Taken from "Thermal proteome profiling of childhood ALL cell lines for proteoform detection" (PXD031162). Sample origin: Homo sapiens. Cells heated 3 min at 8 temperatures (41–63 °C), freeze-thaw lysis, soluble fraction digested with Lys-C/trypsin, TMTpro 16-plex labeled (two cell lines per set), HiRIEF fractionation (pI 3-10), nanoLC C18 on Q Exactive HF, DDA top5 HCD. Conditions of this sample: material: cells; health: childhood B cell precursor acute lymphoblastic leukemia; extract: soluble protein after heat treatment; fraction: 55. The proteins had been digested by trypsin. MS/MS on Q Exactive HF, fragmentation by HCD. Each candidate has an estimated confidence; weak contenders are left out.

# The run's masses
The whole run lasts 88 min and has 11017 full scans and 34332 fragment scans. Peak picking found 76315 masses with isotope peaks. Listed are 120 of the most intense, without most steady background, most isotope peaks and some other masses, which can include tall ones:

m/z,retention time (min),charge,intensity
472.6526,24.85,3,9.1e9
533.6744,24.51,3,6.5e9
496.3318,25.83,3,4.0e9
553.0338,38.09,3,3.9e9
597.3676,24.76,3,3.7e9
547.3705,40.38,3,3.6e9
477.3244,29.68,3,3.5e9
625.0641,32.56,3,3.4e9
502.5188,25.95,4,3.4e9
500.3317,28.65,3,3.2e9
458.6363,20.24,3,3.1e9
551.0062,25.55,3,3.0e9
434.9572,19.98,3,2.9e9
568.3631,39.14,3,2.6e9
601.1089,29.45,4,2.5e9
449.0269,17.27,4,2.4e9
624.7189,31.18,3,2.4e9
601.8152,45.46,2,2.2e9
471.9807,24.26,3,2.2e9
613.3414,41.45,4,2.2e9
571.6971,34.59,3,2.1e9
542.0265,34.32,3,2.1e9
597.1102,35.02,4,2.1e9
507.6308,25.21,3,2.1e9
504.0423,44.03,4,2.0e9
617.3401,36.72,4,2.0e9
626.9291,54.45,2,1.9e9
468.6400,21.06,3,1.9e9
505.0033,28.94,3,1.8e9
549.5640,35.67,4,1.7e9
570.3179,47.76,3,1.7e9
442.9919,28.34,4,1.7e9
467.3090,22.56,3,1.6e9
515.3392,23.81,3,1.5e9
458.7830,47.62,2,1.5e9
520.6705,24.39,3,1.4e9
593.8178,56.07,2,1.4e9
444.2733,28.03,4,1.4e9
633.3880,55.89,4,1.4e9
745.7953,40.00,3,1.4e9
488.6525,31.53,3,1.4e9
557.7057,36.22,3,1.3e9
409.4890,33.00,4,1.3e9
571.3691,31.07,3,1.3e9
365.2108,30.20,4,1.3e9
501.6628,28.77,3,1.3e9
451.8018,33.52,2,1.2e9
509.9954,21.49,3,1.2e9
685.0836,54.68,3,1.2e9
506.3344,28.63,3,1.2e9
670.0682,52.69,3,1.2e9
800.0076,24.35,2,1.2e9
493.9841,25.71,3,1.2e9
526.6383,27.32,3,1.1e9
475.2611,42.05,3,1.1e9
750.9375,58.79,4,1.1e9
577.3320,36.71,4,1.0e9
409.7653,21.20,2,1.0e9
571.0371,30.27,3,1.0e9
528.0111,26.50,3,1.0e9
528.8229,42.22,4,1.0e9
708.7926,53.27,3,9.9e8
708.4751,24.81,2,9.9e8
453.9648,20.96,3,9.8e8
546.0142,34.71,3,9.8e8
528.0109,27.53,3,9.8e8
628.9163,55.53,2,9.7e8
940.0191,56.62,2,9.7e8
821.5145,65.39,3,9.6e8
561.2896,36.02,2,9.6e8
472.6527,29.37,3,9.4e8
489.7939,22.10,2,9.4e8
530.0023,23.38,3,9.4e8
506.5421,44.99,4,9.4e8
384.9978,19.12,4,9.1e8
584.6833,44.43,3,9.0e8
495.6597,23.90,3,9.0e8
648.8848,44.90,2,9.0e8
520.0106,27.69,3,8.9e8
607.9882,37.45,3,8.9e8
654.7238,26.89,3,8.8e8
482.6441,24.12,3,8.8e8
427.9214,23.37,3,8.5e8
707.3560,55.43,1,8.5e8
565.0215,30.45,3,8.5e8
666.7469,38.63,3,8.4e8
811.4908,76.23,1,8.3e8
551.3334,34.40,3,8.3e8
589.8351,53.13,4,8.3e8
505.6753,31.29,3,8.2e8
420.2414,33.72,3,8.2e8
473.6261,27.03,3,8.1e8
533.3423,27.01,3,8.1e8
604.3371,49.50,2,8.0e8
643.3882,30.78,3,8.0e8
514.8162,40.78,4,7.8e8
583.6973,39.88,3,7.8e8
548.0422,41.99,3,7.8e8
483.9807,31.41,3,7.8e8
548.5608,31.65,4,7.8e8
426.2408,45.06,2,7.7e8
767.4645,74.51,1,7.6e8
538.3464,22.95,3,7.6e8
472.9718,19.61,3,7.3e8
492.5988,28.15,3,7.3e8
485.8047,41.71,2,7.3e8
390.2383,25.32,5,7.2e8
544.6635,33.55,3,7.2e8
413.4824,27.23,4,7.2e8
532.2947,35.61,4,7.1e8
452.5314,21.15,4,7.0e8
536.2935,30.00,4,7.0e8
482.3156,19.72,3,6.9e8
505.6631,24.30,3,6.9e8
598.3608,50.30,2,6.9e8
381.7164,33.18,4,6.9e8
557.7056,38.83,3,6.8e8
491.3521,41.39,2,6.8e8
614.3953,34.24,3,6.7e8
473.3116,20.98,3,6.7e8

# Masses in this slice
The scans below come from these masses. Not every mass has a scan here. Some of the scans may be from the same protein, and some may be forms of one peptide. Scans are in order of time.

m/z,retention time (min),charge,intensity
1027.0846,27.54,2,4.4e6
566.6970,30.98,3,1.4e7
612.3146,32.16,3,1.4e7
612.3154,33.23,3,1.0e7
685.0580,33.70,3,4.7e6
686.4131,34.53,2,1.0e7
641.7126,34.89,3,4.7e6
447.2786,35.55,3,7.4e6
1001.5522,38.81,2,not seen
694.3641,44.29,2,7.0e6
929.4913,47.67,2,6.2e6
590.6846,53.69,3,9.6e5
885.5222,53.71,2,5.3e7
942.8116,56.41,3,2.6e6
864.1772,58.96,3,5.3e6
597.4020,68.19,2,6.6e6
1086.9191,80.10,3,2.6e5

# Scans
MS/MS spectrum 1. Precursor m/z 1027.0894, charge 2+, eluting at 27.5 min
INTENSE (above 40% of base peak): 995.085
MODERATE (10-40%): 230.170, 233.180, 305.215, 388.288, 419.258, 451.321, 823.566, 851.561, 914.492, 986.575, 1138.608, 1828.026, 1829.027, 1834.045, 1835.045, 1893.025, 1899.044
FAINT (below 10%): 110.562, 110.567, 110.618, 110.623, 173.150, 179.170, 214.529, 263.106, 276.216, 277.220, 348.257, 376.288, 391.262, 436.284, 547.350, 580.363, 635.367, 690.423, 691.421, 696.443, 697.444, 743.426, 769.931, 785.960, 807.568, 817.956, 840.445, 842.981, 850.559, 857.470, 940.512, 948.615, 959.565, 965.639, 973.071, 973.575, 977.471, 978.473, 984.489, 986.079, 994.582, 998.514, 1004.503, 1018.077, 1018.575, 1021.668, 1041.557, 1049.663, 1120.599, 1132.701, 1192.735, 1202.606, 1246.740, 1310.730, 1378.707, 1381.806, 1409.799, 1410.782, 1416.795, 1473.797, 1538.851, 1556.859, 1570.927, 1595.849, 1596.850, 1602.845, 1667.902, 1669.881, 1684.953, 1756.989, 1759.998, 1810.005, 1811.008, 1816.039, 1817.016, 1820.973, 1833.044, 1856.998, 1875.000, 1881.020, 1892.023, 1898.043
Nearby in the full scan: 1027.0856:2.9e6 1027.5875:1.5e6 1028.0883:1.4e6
Candidate sequences:
- [TMTpro]-NK[TMTpro]PTM[Oxidation]NYEK[TMTpro] | 99%
From: GA-binding protein alpha chain (GABPA, Q06546)
Marked peaks: {"995.085": "prec-CH4SO(2+)", "851.561": "b_2", "451.321": "y_1", "1138.608": "y_7-CH4SO", "305.215": "intact tag", "823.566": "a_2", "419.258": "b_1", "1202.606": "y_7", "580.363": "y_2", "743.426": "y_3", "857.470": "y_4", "1538.851": "b_8-CH4SO", "391.262": "a_1", "1018.575": "prec-NH3(2+)", "1049.663": "b_4", "940.512": "y_5-CH4SO", "1246.740": "b_6-CH4SO", "1132.701": "b_5-CH4SO", "1021.668": "a_4", "785.960": "y_8-CH4SO(2+)", "1602.845": "b_8", "1409.799": "b_7-CH4SO", "1018.077": "prec-H2O(2+)", "1004.503": "y_5", "1473.797": "b_7", "1310.730": "b_6", "840.445": "y_4-NH3", "948.615": "b_3", "1041.557": "y_6-CH4SO", "817.956": "y_8(2+)"}

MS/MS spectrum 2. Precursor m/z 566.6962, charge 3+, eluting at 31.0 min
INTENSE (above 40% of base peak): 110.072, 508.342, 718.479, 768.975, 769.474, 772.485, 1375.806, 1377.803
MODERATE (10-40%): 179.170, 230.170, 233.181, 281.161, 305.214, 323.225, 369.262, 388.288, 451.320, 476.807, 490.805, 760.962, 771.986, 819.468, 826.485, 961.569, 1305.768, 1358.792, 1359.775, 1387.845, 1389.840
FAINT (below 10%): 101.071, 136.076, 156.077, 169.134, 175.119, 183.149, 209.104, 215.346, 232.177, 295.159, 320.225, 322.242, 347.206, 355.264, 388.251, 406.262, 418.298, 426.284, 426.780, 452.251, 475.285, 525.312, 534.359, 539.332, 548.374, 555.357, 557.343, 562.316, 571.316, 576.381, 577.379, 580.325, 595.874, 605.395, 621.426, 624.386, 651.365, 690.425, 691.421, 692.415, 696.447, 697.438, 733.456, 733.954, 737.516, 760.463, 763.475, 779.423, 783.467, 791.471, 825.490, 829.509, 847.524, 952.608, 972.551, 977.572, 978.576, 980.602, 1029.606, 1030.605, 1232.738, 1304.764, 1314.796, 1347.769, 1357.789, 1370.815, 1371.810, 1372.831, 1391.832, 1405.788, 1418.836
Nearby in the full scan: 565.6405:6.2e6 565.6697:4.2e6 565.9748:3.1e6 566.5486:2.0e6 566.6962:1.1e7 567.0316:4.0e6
Candidate sequences:
- [TMTpro]-K[TMTpro]NEPLGK[TMTpro] | 99%
From: Telomere-associated protein RIF1 (RIF1, Q5UIP0)
Marked peaks: {"718.479": "y_4", "508.342": "y_2", "451.320": "y_1", "490.805": "b_3(2+)", "305.214": "intact tag", "961.569": "y_6", "369.262": "b_1(2+)", "621.426": "y_3", "539.332": "b_4(2+)", "980.602": "b_3", "426.284": "b_2(2+)", "595.874": "b_5(2+)", "847.524": "y_5", "624.386": "b_6(2+)", "737.516": "b_1", "829.509": "y_5-H2O", "952.608": "a_3"}

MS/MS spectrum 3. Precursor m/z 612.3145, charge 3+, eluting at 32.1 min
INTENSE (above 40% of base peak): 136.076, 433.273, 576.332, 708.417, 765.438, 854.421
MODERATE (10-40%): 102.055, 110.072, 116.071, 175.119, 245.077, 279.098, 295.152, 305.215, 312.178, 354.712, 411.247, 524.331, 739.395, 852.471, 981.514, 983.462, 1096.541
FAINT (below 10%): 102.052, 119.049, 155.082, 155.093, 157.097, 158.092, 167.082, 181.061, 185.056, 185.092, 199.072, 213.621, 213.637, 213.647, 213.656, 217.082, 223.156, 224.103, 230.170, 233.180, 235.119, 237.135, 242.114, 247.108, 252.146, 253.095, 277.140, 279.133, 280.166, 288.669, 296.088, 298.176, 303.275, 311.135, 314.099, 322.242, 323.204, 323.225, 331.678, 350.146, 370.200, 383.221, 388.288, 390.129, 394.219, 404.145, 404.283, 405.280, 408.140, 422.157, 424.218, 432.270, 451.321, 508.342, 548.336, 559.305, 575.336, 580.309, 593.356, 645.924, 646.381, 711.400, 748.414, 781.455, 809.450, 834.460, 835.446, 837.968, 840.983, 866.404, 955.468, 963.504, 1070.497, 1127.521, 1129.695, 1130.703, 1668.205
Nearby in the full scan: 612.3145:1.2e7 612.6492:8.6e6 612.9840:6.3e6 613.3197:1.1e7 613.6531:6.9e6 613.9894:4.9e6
Candidate sequences:
- [TMTpro]-QE[Methyl]YDESGPSIVHR | 90%
From: Actin, cytoplasmic 2 (ACTG1, P63261) (or a close relative)
Marked peaks: {"136.076": "immonium Y", "576.332": "b_2", "433.273": "b_1", "854.421": "b_4", "708.417": "y_6", "765.438": "y_7", "852.471": "y_8", "175.119": "y_1", "411.247": "y_3", "739.395": "b_3", "102.055": "immonium E", "110.072": "immonium H", "312.178": "y_2", "279.098": "int. YD", "524.331": "y_4", "354.712": "y_6(2+)", "1096.541": "y_10", "245.077": "int. DE", "983.462": "b_5", "295.152": "y_2-NH3", "981.514": "y_9", "305.215": "intact tag", "548.336": "a_2", "405.280": "a_1", "185.092": "int. PS", "1127.521": "b_7", "383.221": "y_7(2+)", "157.097": "int. PS-CO", "242.114": "int. SGP", "963.504": "y_9-H2O", "711.400": "a_3", "1070.497": "b_6", "155.082": "int. GP", "199.072": "int. ES-H2O", "224.103": "int. SGP-H2O", "217.082": "int. ES", "422.157": "int. E[Methyl]YD", "237.135": "int. VH", "394.219": "y_3-NH3", "955.468": "a_5", "167.082": "int. PS-H2O", "404.145": "int. E[Methyl]YD-H2O", "559.305": "b_2-NH3", "390.129": "int. YDE-H2O", "834.460": "y_8-H2O", "158.092": "y_1-NH3", "280.166": "int. PSI-H2O", "408.140": "int. YDE", "835.446": "y_8-NH3", "748.414": "y_7-NH3", "593.356": "y_5-H2O", "298.176": "int. PSI"}

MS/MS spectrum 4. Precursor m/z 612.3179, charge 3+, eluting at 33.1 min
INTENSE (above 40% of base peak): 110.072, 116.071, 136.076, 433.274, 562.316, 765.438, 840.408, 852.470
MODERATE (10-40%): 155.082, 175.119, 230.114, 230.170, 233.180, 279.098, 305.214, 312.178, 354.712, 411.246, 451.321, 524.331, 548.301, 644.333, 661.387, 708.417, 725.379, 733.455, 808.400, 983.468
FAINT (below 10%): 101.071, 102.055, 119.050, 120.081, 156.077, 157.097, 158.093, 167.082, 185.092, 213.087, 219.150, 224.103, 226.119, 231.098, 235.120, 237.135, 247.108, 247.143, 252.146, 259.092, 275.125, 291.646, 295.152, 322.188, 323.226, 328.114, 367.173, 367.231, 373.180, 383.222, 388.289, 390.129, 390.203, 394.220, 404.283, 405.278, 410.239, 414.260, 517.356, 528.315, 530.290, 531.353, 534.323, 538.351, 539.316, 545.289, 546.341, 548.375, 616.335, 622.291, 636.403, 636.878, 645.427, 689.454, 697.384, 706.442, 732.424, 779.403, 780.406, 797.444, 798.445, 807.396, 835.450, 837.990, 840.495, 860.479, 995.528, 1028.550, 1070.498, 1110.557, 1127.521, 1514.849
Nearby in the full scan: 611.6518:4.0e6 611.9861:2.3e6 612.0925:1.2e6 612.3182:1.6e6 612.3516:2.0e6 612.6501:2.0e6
The same precursor as scan 3. A modification may sit on another residue here, which would move the fragments between the two sites. Shared peaks include scan 3's y_2, y_3, y_4, y_6, y_6(2+), y_7, y_7(2+) and y_8.
Candidate sequences:
- [TMTpro]-QEYDE[Methyl]SGPSIVHR | 90%
From: Actin, cytoplasmic 2 (ACTG1, P63261) (or a close relative)
Marked peaks: {"136.076": "immonium Y", "840.408": "b_4", "562.316": "b_2", "110.072": "immonium H", "852.470": "y_8", "433.274": "b_1", "765.438": "y_7", "708.417": "y_6", "175.119": "y_1", "411.246": "y_3", "305.214": "intact tag", "354.712": "y_6(2+)", "725.379": "b_3", "524.331": "y_4", "312.178": "y_2", "155.082": "int. GP", "279.098": "int. YD", "983.468": "b_5", "185.092": "int. PS", "295.152": "y_2-NH3", "995.528": "y_9", "1110.557": "y_10", "102.055": "immonium E", "1127.521": "b_7", "231.098": "int. E[Methyl]S", "534.323": "a_2", "101.071": "immonium Q", "158.093": "y_1-NH3", "697.384": "a_3", "213.087": "int. E[Methyl]S-H2O", "1070.498": "b_6", "259.092": "int. DE[Methyl]", "405.278": "a_1", "545.289": "b_2-NH3", "383.222": "y_7(2+)", "835.450": "y_8-NH3", "237.135": "int. VH", "167.082": "int. PS-H2O", "394.220": "y_3-NH3", "157.097": "int. PS-CO"}

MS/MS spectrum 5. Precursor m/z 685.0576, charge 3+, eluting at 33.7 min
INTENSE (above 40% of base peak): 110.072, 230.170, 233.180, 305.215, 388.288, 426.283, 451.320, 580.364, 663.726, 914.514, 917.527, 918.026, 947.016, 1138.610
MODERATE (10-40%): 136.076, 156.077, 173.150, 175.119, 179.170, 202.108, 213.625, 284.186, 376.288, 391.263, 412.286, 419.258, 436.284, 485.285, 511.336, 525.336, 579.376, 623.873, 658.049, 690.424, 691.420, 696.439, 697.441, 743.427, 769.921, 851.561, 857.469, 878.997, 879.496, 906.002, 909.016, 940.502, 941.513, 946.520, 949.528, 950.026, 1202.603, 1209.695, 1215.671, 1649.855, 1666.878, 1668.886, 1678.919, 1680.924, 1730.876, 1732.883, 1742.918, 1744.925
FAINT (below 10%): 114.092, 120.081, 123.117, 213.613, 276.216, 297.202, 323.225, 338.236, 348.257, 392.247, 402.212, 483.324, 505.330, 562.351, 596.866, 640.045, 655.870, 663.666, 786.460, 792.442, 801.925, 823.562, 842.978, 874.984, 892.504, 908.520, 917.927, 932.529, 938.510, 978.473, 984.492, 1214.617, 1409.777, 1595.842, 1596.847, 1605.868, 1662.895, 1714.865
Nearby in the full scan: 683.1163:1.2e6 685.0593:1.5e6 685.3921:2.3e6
Same neutral mass as scan 1, at another charge, but 6 min later. Shared peaks include that scan's b_1, b_2, y_1, y_2, y_3, y_4 and y_7.
Candidate sequences:
- [TMTpro]-NK[TMTpro]PTM[Oxidation]NYEK[TMTpro] | 99%
From: GA-binding protein alpha chain (GABPA, Q06546)
Marked peaks: {"663.726": "prec-CH4SO(3+)", "451.320": "y_1", "305.215": "intact tag", "426.283": "b_2(2+)", "1138.610": "y_7-CH4SO", "580.364": "y_2", "419.258": "b_1", "743.427": "y_3", "857.469": "y_4", "851.561": "b_2", "391.263": "a_1", "525.336": "b_4(2+)", "1202.603": "y_7", "136.076": "immonium Y", "940.502": "y_5-CH4SO", "823.562": "a_2", "801.925": "b_8(2+)", "562.351": "y_2-H2O", "655.870": "b_6(2+)"}

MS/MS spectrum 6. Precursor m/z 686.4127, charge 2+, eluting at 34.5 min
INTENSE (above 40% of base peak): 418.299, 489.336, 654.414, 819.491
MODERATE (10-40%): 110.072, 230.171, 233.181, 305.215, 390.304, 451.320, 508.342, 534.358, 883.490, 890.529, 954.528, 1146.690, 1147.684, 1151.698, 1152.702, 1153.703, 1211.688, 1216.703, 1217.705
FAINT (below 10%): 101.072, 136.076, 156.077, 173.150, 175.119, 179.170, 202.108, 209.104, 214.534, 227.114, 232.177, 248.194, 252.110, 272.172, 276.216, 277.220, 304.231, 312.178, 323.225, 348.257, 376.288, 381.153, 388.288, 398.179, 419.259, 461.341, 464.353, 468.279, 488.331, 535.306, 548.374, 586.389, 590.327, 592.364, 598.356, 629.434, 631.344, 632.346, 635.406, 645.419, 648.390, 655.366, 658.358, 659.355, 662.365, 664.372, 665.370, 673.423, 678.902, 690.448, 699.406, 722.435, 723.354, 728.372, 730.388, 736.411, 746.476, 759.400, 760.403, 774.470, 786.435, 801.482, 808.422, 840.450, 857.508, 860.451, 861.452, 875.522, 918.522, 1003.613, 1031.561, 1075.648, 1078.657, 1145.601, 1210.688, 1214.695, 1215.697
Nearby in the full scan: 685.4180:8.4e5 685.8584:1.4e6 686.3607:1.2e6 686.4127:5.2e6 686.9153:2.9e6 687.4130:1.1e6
Candidate sequences:
- [TMTpro]-LAPSTM[Oxidation]K[TMTpro] | 99%
From: Actin, cytoplasmic 2 (ACTG1, P63261) (or a close relative)
Marked peaks: {"654.414": "prec-CH4SO(2+)", "418.299": "b_1", "489.336": "b_2", "819.491": "y_5-CH4SO", "890.529": "y_6-CH4SO", "305.215": "intact tag", "390.304": "a_1", "451.320": "y_1", "883.490": "y_5", "534.358": "y_2-CH4SO", "954.528": "y_6", "635.406": "y_3-CH4SO", "461.341": "a_2", "673.423": "b_4", "774.470": "b_5", "722.435": "y_4-CH4SO", "699.406": "y_3", "857.508": "b_6-CH4SO", "598.356": "y_2", "786.435": "y_4", "746.476": "a_5", "586.389": "b_3"}

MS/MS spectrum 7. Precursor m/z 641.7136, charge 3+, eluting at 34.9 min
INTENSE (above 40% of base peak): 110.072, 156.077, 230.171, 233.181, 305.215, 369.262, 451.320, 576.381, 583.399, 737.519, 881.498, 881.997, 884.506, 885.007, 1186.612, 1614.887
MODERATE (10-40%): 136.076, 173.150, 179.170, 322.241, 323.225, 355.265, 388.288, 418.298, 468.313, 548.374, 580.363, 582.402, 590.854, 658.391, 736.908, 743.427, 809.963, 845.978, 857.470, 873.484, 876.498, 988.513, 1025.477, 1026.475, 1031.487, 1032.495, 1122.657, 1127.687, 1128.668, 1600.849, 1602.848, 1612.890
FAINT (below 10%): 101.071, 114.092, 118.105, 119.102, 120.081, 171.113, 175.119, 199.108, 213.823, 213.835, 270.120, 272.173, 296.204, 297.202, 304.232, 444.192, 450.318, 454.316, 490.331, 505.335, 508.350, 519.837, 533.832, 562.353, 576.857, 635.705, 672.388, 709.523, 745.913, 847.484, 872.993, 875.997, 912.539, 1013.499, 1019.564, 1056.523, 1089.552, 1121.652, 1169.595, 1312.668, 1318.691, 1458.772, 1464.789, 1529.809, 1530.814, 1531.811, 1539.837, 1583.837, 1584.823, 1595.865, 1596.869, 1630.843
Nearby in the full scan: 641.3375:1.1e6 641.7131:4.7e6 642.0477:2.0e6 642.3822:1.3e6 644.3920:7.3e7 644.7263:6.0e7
Compared with scan 5, the neutral mass is about 130.03 Da lighter. Recurring here: scan 5's y_1, y_2, y_3 and y_4. Shifted by that mass, divided by the ion's charge: scan 5's b_6(2+) to 590.854 (b_5(2+) here), b_8(2+) to 736.908 (b_7(2+) here).
Candidate sequences:
- [TMTpro]-K[TMTpro]PTMNYEK[TMTpro] | 99%
From: GA-binding protein alpha chain (GABPA, Q06546)
Marked peaks: {"1186.612": "y_7", "451.320": "y_1", "369.262": "b_1(2+)", "305.215": "intact tag", "737.519": "b_1", "580.363": "y_2", "743.427": "y_3", "857.470": "y_4", "590.854": "b_5(2+)", "136.076": "immonium Y", "468.313": "b_3(2+)", "736.908": "b_7(2+)", "988.513": "y_5", "562.353": "y_2-H2O", "672.388": "b_6(2+)", "709.523": "a_1", "1169.595": "y_7-NH3", "533.832": "b_4(2+)", "1089.552": "y_6", "444.192": "int. PTMN", "635.705": "prec-H2O(3+)"}

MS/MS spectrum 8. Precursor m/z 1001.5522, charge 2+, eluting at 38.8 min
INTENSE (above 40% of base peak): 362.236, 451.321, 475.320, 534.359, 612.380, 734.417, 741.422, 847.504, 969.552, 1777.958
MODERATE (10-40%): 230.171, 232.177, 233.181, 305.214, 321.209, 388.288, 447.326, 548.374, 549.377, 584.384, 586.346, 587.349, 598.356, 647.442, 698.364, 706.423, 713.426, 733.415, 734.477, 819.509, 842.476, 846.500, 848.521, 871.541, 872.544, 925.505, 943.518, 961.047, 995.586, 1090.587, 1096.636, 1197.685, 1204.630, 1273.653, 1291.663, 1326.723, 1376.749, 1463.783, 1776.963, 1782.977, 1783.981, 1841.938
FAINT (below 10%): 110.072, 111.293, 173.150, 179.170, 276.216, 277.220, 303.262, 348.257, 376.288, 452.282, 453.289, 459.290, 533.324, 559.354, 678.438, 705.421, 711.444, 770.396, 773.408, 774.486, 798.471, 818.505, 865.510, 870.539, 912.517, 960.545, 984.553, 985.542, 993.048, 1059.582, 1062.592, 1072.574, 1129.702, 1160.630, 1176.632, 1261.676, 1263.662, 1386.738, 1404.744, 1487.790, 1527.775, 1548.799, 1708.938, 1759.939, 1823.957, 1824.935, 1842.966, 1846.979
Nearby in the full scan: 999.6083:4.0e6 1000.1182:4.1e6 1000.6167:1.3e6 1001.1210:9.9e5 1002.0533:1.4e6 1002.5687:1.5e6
Candidate sequences:
- [TMTpro]-GIHETTFNSIM[Oxidation]K[TMTpro] | 99%
From: Actin, cytoplasmic 2 (ACTG1, P63261) (or a close relative)
Marked peaks: {"969.552": "prec-CH4SO(2+)", "475.320": "b_2", "451.321": "y_1", "612.380": "b_3", "741.422": "b_4", "534.359": "y_2-CH4SO", "362.236": "b_1", "305.214": "intact tag", "447.326": "a_2", "1204.630": "b_8", "584.384": "a_3", "842.476": "b_5", "848.521": "y_5-CH4SO", "598.356": "y_2", "1376.749": "a_10", "943.518": "b_6", "995.586": "y_6-CH4SO", "1090.587": "b_7", "1291.663": "b_9", "1197.685": "y_8-CH4SO", "1463.783": "y_10-CH4SO", "734.477": "y_4-CH4SO", "647.442": "y_3-CH4SO", "925.505": "b_6-H2O", "1326.723": "y_9-CH4SO", "1273.653": "b_9-H2O", "1096.636": "y_7-CH4SO", "713.426": "a_4", "798.471": "y_4", "1386.738": "b_10-H2O", "912.517": "y_5", "1404.744": "b_10", "1072.574": "b_7-H2O", "1261.676": "y_8", "1487.790": "b_11-CH4SO", "1059.582": "y_6", "1062.592": "a_7", "1176.632": "a_8", "1263.662": "a_9", "1527.775": "y_10", "1160.630": "y_7", "110.072": "immonium H", "711.444": "y_3"}

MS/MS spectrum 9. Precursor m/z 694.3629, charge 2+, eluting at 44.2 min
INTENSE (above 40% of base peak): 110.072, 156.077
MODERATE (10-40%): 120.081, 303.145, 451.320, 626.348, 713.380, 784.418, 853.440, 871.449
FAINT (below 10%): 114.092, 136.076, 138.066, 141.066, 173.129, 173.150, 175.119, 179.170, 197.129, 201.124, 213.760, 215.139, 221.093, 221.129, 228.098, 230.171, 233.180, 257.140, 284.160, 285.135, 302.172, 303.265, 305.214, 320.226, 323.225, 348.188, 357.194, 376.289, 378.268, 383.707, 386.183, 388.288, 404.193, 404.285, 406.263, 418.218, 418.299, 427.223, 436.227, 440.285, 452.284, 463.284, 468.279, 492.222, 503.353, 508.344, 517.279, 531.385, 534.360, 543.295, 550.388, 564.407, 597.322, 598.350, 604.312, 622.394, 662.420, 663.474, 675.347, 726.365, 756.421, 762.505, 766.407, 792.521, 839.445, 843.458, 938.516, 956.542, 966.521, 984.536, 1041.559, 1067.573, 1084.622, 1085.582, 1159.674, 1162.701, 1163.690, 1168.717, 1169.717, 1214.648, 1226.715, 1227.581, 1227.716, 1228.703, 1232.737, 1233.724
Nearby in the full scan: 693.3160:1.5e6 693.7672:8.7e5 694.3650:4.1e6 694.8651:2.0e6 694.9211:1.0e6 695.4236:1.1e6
Candidate sequences:
- [TMTpro]-TGYSASITFH | 99%
From: Oxysterol-binding protein-related protein 11 (OSBPL11, Q9BXB4)
Marked peaks: {"156.077": "y_1", "110.072": "immonium H", "871.449": "b_6", "303.145": "y_2", "120.081": "immonium F", "784.418": "b_5", "853.440": "b_6-H2O", "713.380": "b_4", "626.348": "b_3", "305.214": "intact tag", "285.135": "y_2-H2O", "1067.573": "b_8-H2O", "1085.582": "b_8", "404.193": "y_3", "406.263": "b_1", "984.536": "b_7", "966.521": "b_7-H2O", "136.076": "immonium Y", "463.284": "b_2", "284.160": "int. SIT-H2O", "843.458": "a_6", "766.407": "b_5-H2O", "598.350": "a_3", "173.129": "int. SI-CO", "756.421": "a_5", "956.542": "a_7", "378.268": "a_1", "1214.648": "b_9-H2O", "604.312": "y_5", "215.139": "int. IT", "221.093": "int. GY", "201.124": "int. SI", "138.066": "y_1-H2O", "197.129": "int. IT-H2O", "386.183": "y_3-H2O", "517.279": "y_4", "302.172": "int. SIT", "675.347": "y_6"}

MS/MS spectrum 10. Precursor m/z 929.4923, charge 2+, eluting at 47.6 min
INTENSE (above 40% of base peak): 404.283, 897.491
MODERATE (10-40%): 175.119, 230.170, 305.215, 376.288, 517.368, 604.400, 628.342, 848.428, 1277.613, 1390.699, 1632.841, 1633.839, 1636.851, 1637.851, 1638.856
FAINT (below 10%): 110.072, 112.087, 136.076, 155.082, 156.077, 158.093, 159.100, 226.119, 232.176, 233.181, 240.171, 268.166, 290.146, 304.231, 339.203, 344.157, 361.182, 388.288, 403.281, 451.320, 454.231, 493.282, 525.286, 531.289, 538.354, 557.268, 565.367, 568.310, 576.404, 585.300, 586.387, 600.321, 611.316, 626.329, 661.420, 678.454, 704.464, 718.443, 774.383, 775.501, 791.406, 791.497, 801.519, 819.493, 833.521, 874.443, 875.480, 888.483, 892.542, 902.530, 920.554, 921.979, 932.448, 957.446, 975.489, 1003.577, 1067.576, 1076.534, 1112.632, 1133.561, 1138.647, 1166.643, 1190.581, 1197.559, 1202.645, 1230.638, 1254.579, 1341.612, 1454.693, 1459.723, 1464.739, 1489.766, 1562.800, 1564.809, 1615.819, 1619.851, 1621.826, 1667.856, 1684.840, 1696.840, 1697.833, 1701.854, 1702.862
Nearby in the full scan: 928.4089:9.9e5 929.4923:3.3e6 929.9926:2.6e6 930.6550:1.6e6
Candidate sequences:
- [TMTpro]-VLSGGTTM[Oxidation]YPGIADR | 99%
From: Actin, cytoplasmic 2 (ACTG1, P63261) (or a close relative)
Marked peaks: {"897.491": "prec-CH4SO(2+)", "404.283": "b_1", "175.119": "y_1", "376.288": "a_1", "1390.699": "y_14-CH4SO", "517.368": "b_2", "1277.613": "y_13-CH4SO", "305.215": "intact tag", "628.342": "y_6", "604.400": "b_3", "1190.581": "y_12-CH4SO", "791.406": "y_7", "1454.693": "y_14", "1166.643": "b_9-CH4SO", "1003.577": "b_8-CH4SO", "1341.612": "y_13", "611.316": "y_6-NH3", "136.076": "immonium Y", "718.443": "b_5", "819.493": "b_6", "774.383": "y_7-NH3", "1133.561": "y_11-CH4SO", "661.420": "b_4", "975.489": "y_9-CH4SO", "361.182": "y_3", "874.443": "y_8-CH4SO", "112.087": "immonium R-NH3", "1076.534": "y_10-CH4SO", "1230.638": "b_9", "454.231": "int. PGIAD", "1067.576": "b_8", "158.093": "y_1-NH3", "268.166": "int. PGI", "531.289": "y_5", "1254.579": "y_12", "339.203": "int. PGIA", "1202.645": "a_9", "902.530": "b_7-H2O", "290.146": "y_2", "1197.559": "y_11", "791.497": "a_6", "586.387": "b_3-H2O", "344.157": "y_3-NH3", "576.404": "a_3"}

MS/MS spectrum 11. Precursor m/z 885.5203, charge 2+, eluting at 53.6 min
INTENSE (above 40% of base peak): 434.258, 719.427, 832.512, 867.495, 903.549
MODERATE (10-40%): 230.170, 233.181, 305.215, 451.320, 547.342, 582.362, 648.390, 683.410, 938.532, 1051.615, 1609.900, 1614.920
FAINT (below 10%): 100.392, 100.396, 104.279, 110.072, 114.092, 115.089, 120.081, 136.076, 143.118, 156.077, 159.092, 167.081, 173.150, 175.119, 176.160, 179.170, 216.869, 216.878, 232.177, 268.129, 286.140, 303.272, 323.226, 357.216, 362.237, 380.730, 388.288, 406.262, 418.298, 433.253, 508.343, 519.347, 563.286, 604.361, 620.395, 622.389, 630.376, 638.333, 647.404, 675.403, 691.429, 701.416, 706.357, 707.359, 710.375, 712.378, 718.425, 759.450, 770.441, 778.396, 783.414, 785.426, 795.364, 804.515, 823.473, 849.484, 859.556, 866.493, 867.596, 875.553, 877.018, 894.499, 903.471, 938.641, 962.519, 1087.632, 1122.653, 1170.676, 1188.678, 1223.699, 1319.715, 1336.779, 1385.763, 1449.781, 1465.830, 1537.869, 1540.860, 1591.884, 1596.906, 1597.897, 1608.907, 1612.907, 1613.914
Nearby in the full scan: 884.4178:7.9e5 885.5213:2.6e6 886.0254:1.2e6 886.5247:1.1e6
Candidate sequences:
- [TMTpro]-EITALAPSTMK[TMTpro] | 99%
From: Actin, cytoplasmic 2 (ACTG1, P63261) (or a close relative)
Marked peaks: {"867.495": "y_5", "903.549": "b_6", "832.512": "b_5", "719.427": "b_4", "434.258": "b_1", "451.320": "y_1", "938.532": "y_6", "547.342": "b_2", "648.390": "b_3", "305.215": "intact tag", "582.362": "y_2", "683.410": "y_3", "1051.615": "y_7", "1223.699": "y_9", "701.416": "b_4-H2O", "1122.653": "y_8", "519.347": "a_2", "406.262": "a_1", "770.441": "y_4", "804.515": "a_5", "691.429": "a_4", "1336.779": "y_10", "849.484": "y_5-H2O", "630.376": "b_3-H2O", "875.553": "a_6", "268.129": "int. PST-H2O", "1087.632": "b_8", "1170.676": "b_9-H2O", "1319.715": "b_10", "620.395": "a_3", "1188.678": "b_9", "286.140": "int. PST", "357.216": "int. TALA"}

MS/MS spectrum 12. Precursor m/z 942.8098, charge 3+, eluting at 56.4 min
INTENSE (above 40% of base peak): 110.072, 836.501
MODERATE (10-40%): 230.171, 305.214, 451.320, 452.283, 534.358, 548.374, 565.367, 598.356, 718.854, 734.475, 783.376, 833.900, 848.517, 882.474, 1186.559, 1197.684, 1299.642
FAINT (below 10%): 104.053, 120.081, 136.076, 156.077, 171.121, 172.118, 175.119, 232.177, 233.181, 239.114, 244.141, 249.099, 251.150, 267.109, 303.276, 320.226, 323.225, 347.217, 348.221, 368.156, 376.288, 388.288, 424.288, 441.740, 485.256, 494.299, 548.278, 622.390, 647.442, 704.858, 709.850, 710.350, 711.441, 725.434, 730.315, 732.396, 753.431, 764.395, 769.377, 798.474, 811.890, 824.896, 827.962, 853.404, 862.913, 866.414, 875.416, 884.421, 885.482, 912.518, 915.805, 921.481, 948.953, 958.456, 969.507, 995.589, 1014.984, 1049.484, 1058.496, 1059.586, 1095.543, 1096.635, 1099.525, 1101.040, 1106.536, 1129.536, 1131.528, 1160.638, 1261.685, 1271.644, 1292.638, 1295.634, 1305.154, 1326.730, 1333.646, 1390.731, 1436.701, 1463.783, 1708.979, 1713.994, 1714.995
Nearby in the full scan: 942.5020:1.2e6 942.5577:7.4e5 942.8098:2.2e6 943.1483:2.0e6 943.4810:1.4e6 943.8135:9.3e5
Against scan 8, this peptide measures about 824.32 Da heavier. Shared peaks include that scan's y_1, y_2, y_3, y_4, y_5, y_6, y_7 and y_8. Shifted by that mass: scan 8's b_1 to 1186.559 (b_8 here), b_2 to 1299.642 (b_9 here), b_3 to 1436.701 (b_10 here).
Candidate sequences:
- [TMTpro]-FLGMESC[Carbamidomethyl]GIHETTFNSIM[Oxidation]K[TMTpro] | 99%
From: Actin, cytoplasmic 2 (ACTG1, P63261) (or a close relative)
Marked peaks: {"110.072": "immonium H", "1299.642": "b_9", "1186.559": "b_8", "534.358": "y_2-CH4SO", "718.854": "b_10(2+)", "451.320": "y_1", "452.283": "b_1", "783.376": "b_11(2+)", "598.356": "y_2", "848.517": "y_5-CH4SO", "882.474": "b_5", "305.214": "intact tag", "734.475": "y_4-CH4SO", "565.367": "b_2", "833.900": "b_12(2+)", "1197.684": "y_8-CH4SO", "1271.644": "a_9", "753.431": "b_4", "267.109": "int. HE", "1096.635": "y_7-CH4SO", "622.390": "b_3", "912.518": "y_5", "647.442": "y_3-CH4SO", "798.474": "y_4", "995.589": "y_6-CH4SO", "921.481": "prec-CH4SO(3+)", "824.896": "b_12-H2O(2+)", "711.441": "y_3", "875.416": "b_13-H2O(2+)", "1160.638": "y_7", "969.507": "b_6", "1014.984": "b_15(2+)", "1129.536": "b_7", "424.288": "a_1", "1261.685": "y_8", "732.396": "y_10-CH4SO(2+)", "1049.484": "b_16-H2O(2+)", "1326.730": "y_9-CH4SO", "1059.586": "y_6", "884.421": "b_13(2+)", "764.395": "y_10(2+)", "249.099": "int. HE-H2O", "1463.783": "y_10-CH4SO", "368.156": "int. HET", "239.114": "int. HE-CO", "1436.701": "b_10", "1058.496": "b_16(2+)", "1390.731": "y_9", "120.081": "immonium F", "104.053": "immonium M", "710.350": "b_10-H2O(2+)+i", "251.150": "int. IH", "709.850": "b_10-H2O(2+)", "725.434": "a_4", "1131.528": "y_17(2+)", "948.953": "b_14-H2O(2+)"}

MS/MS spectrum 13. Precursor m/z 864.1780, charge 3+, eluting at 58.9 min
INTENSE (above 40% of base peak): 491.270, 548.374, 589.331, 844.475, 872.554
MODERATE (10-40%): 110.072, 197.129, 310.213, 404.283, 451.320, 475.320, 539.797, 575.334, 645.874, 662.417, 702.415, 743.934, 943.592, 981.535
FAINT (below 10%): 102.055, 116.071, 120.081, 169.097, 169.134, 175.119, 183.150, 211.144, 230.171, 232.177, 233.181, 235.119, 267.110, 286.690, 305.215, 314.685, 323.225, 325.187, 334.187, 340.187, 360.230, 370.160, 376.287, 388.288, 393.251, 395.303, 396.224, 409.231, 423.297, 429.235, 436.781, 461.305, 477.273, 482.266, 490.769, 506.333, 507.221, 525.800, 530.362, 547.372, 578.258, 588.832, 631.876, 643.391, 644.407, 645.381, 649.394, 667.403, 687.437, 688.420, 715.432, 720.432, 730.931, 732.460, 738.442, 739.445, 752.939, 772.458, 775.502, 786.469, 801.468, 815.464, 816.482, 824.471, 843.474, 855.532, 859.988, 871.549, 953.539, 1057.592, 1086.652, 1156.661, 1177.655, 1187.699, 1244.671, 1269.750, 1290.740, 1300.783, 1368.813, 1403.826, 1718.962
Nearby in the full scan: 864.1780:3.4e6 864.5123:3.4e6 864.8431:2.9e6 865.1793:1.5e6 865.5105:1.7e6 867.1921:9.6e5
Candidate sequences:
- [TMTpro]-VAPE[Methyl]EHPVLLTE[Methyl]APLNPK[TMTpro] | 85%
From: Actin, cytoplasmic 2 (ACTG1, P63261) (or a close relative)
Marked peaks: {"548.374": "y_2", "872.554": "y_5", "491.270": "b_6(2+)", "589.331": "b_8(2+)", "844.475": "b_5", "110.072": "immonium H", "645.874": "b_9(2+)", "743.934": "b_11-H2O(2+)", "981.535": "b_6", "475.320": "b_2", "662.417": "y_3", "404.283": "b_1", "702.415": "b_10(2+)", "451.320": "y_1", "539.797": "b_7(2+)", "943.592": "y_6", "310.213": "int. PVL", "197.129": "int. PV", "325.187": "int. PLN", "953.539": "a_6", "169.134": "int. PV-CO", "715.432": "b_4", "305.215": "intact tag", "859.988": "b_13(2+)", "815.464": "b_12-H2O(2+)", "816.482": "a_5", "211.144": "int. PL", "1187.699": "y_8", "775.502": "y_4", "183.150": "int. PL-CO", "824.471": "b_12(2+)", "1086.652": "y_7", "235.119": "int. HP", "752.939": "b_11(2+)", "376.287": "a_1", "423.297": "int. PVLL", "1300.783": "y_9", "370.160": "int. PE[Methyl]E", "644.407": "y_3-H2O", "507.221": "int. PE[Methyl]EH", "436.781": "y_5(2+)", "482.266": "b_6-H2O(2+)", "687.437": "a_4", "267.110": "int. EH", "102.055": "immonium E", "429.235": "int. LTE[Methyl]A", "855.532": "y_5-NH3", "1177.655": "b_8", "530.362": "y_2-H2O", "1403.826": "b_10", "396.224": "int. APLN", "334.187": "int. HPV", "1718.962": "b_13", "1290.740": "b_9", "169.097": "int. AP", "667.403": "int. PVLLTE[Methyl]"}

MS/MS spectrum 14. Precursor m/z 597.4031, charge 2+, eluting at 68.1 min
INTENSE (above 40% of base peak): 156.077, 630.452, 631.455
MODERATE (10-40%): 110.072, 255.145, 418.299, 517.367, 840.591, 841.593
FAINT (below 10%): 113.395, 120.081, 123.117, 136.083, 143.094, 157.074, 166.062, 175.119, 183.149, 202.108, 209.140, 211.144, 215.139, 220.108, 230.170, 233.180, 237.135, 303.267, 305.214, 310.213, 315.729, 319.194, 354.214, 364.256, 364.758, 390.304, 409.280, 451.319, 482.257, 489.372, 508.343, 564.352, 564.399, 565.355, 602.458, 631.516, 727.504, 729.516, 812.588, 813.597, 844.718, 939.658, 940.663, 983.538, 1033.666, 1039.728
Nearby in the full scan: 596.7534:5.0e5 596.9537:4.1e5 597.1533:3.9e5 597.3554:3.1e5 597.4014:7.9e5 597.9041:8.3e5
Candidate sequences:
- [TMTpro]-LVIPLVVH | 99%
From: Telomere-associated protein RIF1 (RIF1, Q5UIP0)
Marked peaks: {"156.077": "y_1", "630.452": "b_3", "517.367": "b_2", "110.072": "immonium H", "255.145": "y_2", "418.299": "b_1", "840.591": "b_5", "211.144": "int. IP", "390.304": "a_1", "310.213": "int. VIP", "237.135": "y_2-H2O", "305.214": "intact tag", "183.149": "int. IP-CO", "564.352": "y_5", "602.458": "a_3", "409.280": "int. PLVV", "939.658": "b_6", "354.214": "y_3", "727.504": "b_4", "489.372": "a_2"}

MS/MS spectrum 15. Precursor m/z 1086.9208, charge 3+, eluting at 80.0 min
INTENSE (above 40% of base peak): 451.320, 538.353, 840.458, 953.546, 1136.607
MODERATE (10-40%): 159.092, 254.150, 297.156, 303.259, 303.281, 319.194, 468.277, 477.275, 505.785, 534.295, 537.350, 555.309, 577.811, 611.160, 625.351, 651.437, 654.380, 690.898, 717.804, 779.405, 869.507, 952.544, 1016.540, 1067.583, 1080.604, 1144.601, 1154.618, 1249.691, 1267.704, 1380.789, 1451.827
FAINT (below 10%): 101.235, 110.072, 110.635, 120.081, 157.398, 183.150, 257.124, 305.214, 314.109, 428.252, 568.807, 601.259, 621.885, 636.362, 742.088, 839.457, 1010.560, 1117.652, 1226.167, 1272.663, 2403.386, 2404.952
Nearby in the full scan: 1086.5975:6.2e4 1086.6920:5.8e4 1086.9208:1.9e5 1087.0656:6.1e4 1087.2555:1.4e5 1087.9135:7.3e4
Candidate sequences:
- [TMTpro]-YSVWIGGSILASLSTFQQM[Oxidation]W[Dioxidation]ISK[TMTpro] | 90%
From: Actin, cytoplasmic 2 (ACTG1, P63261) (or a close relative)
Marked peaks: {"538.353": "y_2", "840.458": "b_4", "1136.607": "b_8-H2O", "451.320": "y_1", "953.546": "b_5", "654.380": "b_3", "651.437": "y_3", "869.507": "y_4", "1016.540": "y_5", "1154.618": "b_8", "1249.691": "b_9-H2O", "952.544": "y_5-CH4SO", "1267.704": "b_9", "1380.789": "b_10", "1080.604": "y_6-CH4SO", "159.092": "immonium W", "1144.601": "y_6", "555.309": "b_2", "1067.583": "b_7", "468.277": "b_1", "1451.827": "b_11", "1010.560": "b_6", "257.124": "int. QQ", "305.214": "intact tag", "120.081": "immonium F", "1272.663": "y_7", "636.362": "b_3-H2O"}

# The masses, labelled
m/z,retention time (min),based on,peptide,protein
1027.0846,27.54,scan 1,[TMTpro]-NK[TMTpro]PTM[Oxidation]NYEK[TMTpro],GABPA
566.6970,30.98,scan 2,[TMTpro]-K[TMTpro]NEPLGK[TMTpro],RIF1
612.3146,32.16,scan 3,[TMTpro]-QE[Methyl]YDESGPSIVHR,ACTG1 (or a close relative)
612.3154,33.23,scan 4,[TMTpro]-QEYDE[Methyl]SGPSIVHR,ACTG1 (or a close relative)
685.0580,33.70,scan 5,[TMTpro]-NK[TMTpro]PTM[Oxidation]NYEK[TMTpro],GABPA
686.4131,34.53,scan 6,[TMTpro]-LAPSTM[Oxidation]K[TMTpro],ACTG1 (or a close relative)
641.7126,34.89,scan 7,[TMTpro]-K[TMTpro]PTMNYEK[TMTpro],GABPA
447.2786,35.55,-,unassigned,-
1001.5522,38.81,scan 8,[TMTpro]-GIHETTFNSIM[Oxidation]K[TMTpro],ACTG1 (or a close relative)
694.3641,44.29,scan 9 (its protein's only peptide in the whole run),[TMTpro]-TGYSASITFH,OSBPL11 (rests on one peptide)
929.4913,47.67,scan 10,[TMTpro]-VLSGGTTM[Oxidation]YPGIADR,ACTG1 (or a close relative)
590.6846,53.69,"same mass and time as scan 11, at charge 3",[TMTpro]-EITALAPSTMK[TMTpro],ACTG1 (or a close relative)
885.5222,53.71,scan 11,[TMTpro]-EITALAPSTMK[TMTpro],ACTG1 (or a close relative)
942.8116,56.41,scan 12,[TMTpro]-FLGMESC[Carbamidomethyl]GIHETTFNSIM[Oxidation]K[TMTpro],ACTG1 (or a close relative)
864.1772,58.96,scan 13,[TMTpro]-VAPE[Methyl]EHPVLLTE[Methyl]APLNPK[TMTpro],ACTG1 (or a close relative)
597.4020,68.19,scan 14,[TMTpro]-LVIPLVVH,RIF1
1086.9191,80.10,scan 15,[TMTpro]-YSVWIGGSILASLSTFQQM[Oxidation]W[Dioxidation]ISK[TMTpro],ACTG1 (or a close relative)

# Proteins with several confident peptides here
- Scans 1, 5 and 7: 2 peptides of GA-binding protein alpha chain (GABPA, Q06546). These scans cover residues 365-373 of its 454 residues.
- Scans 2 and 14: 2 peptides of Telomere-associated protein RIF1 (RIF1, Q5UIP0). These scans cover residues 187-194 and 793-799 of its 2472 residues.
- Scans 3, 4, 6, 8, 10, 11, 12, 13 and 15: 8 peptides of Actin, cytoplasmic 2 (ACTG1, P63261). These scans cover residues 96-113, 266-284, 298-312, 316-326 and 337-372 of its 375 residues. Each could also come from a close relative.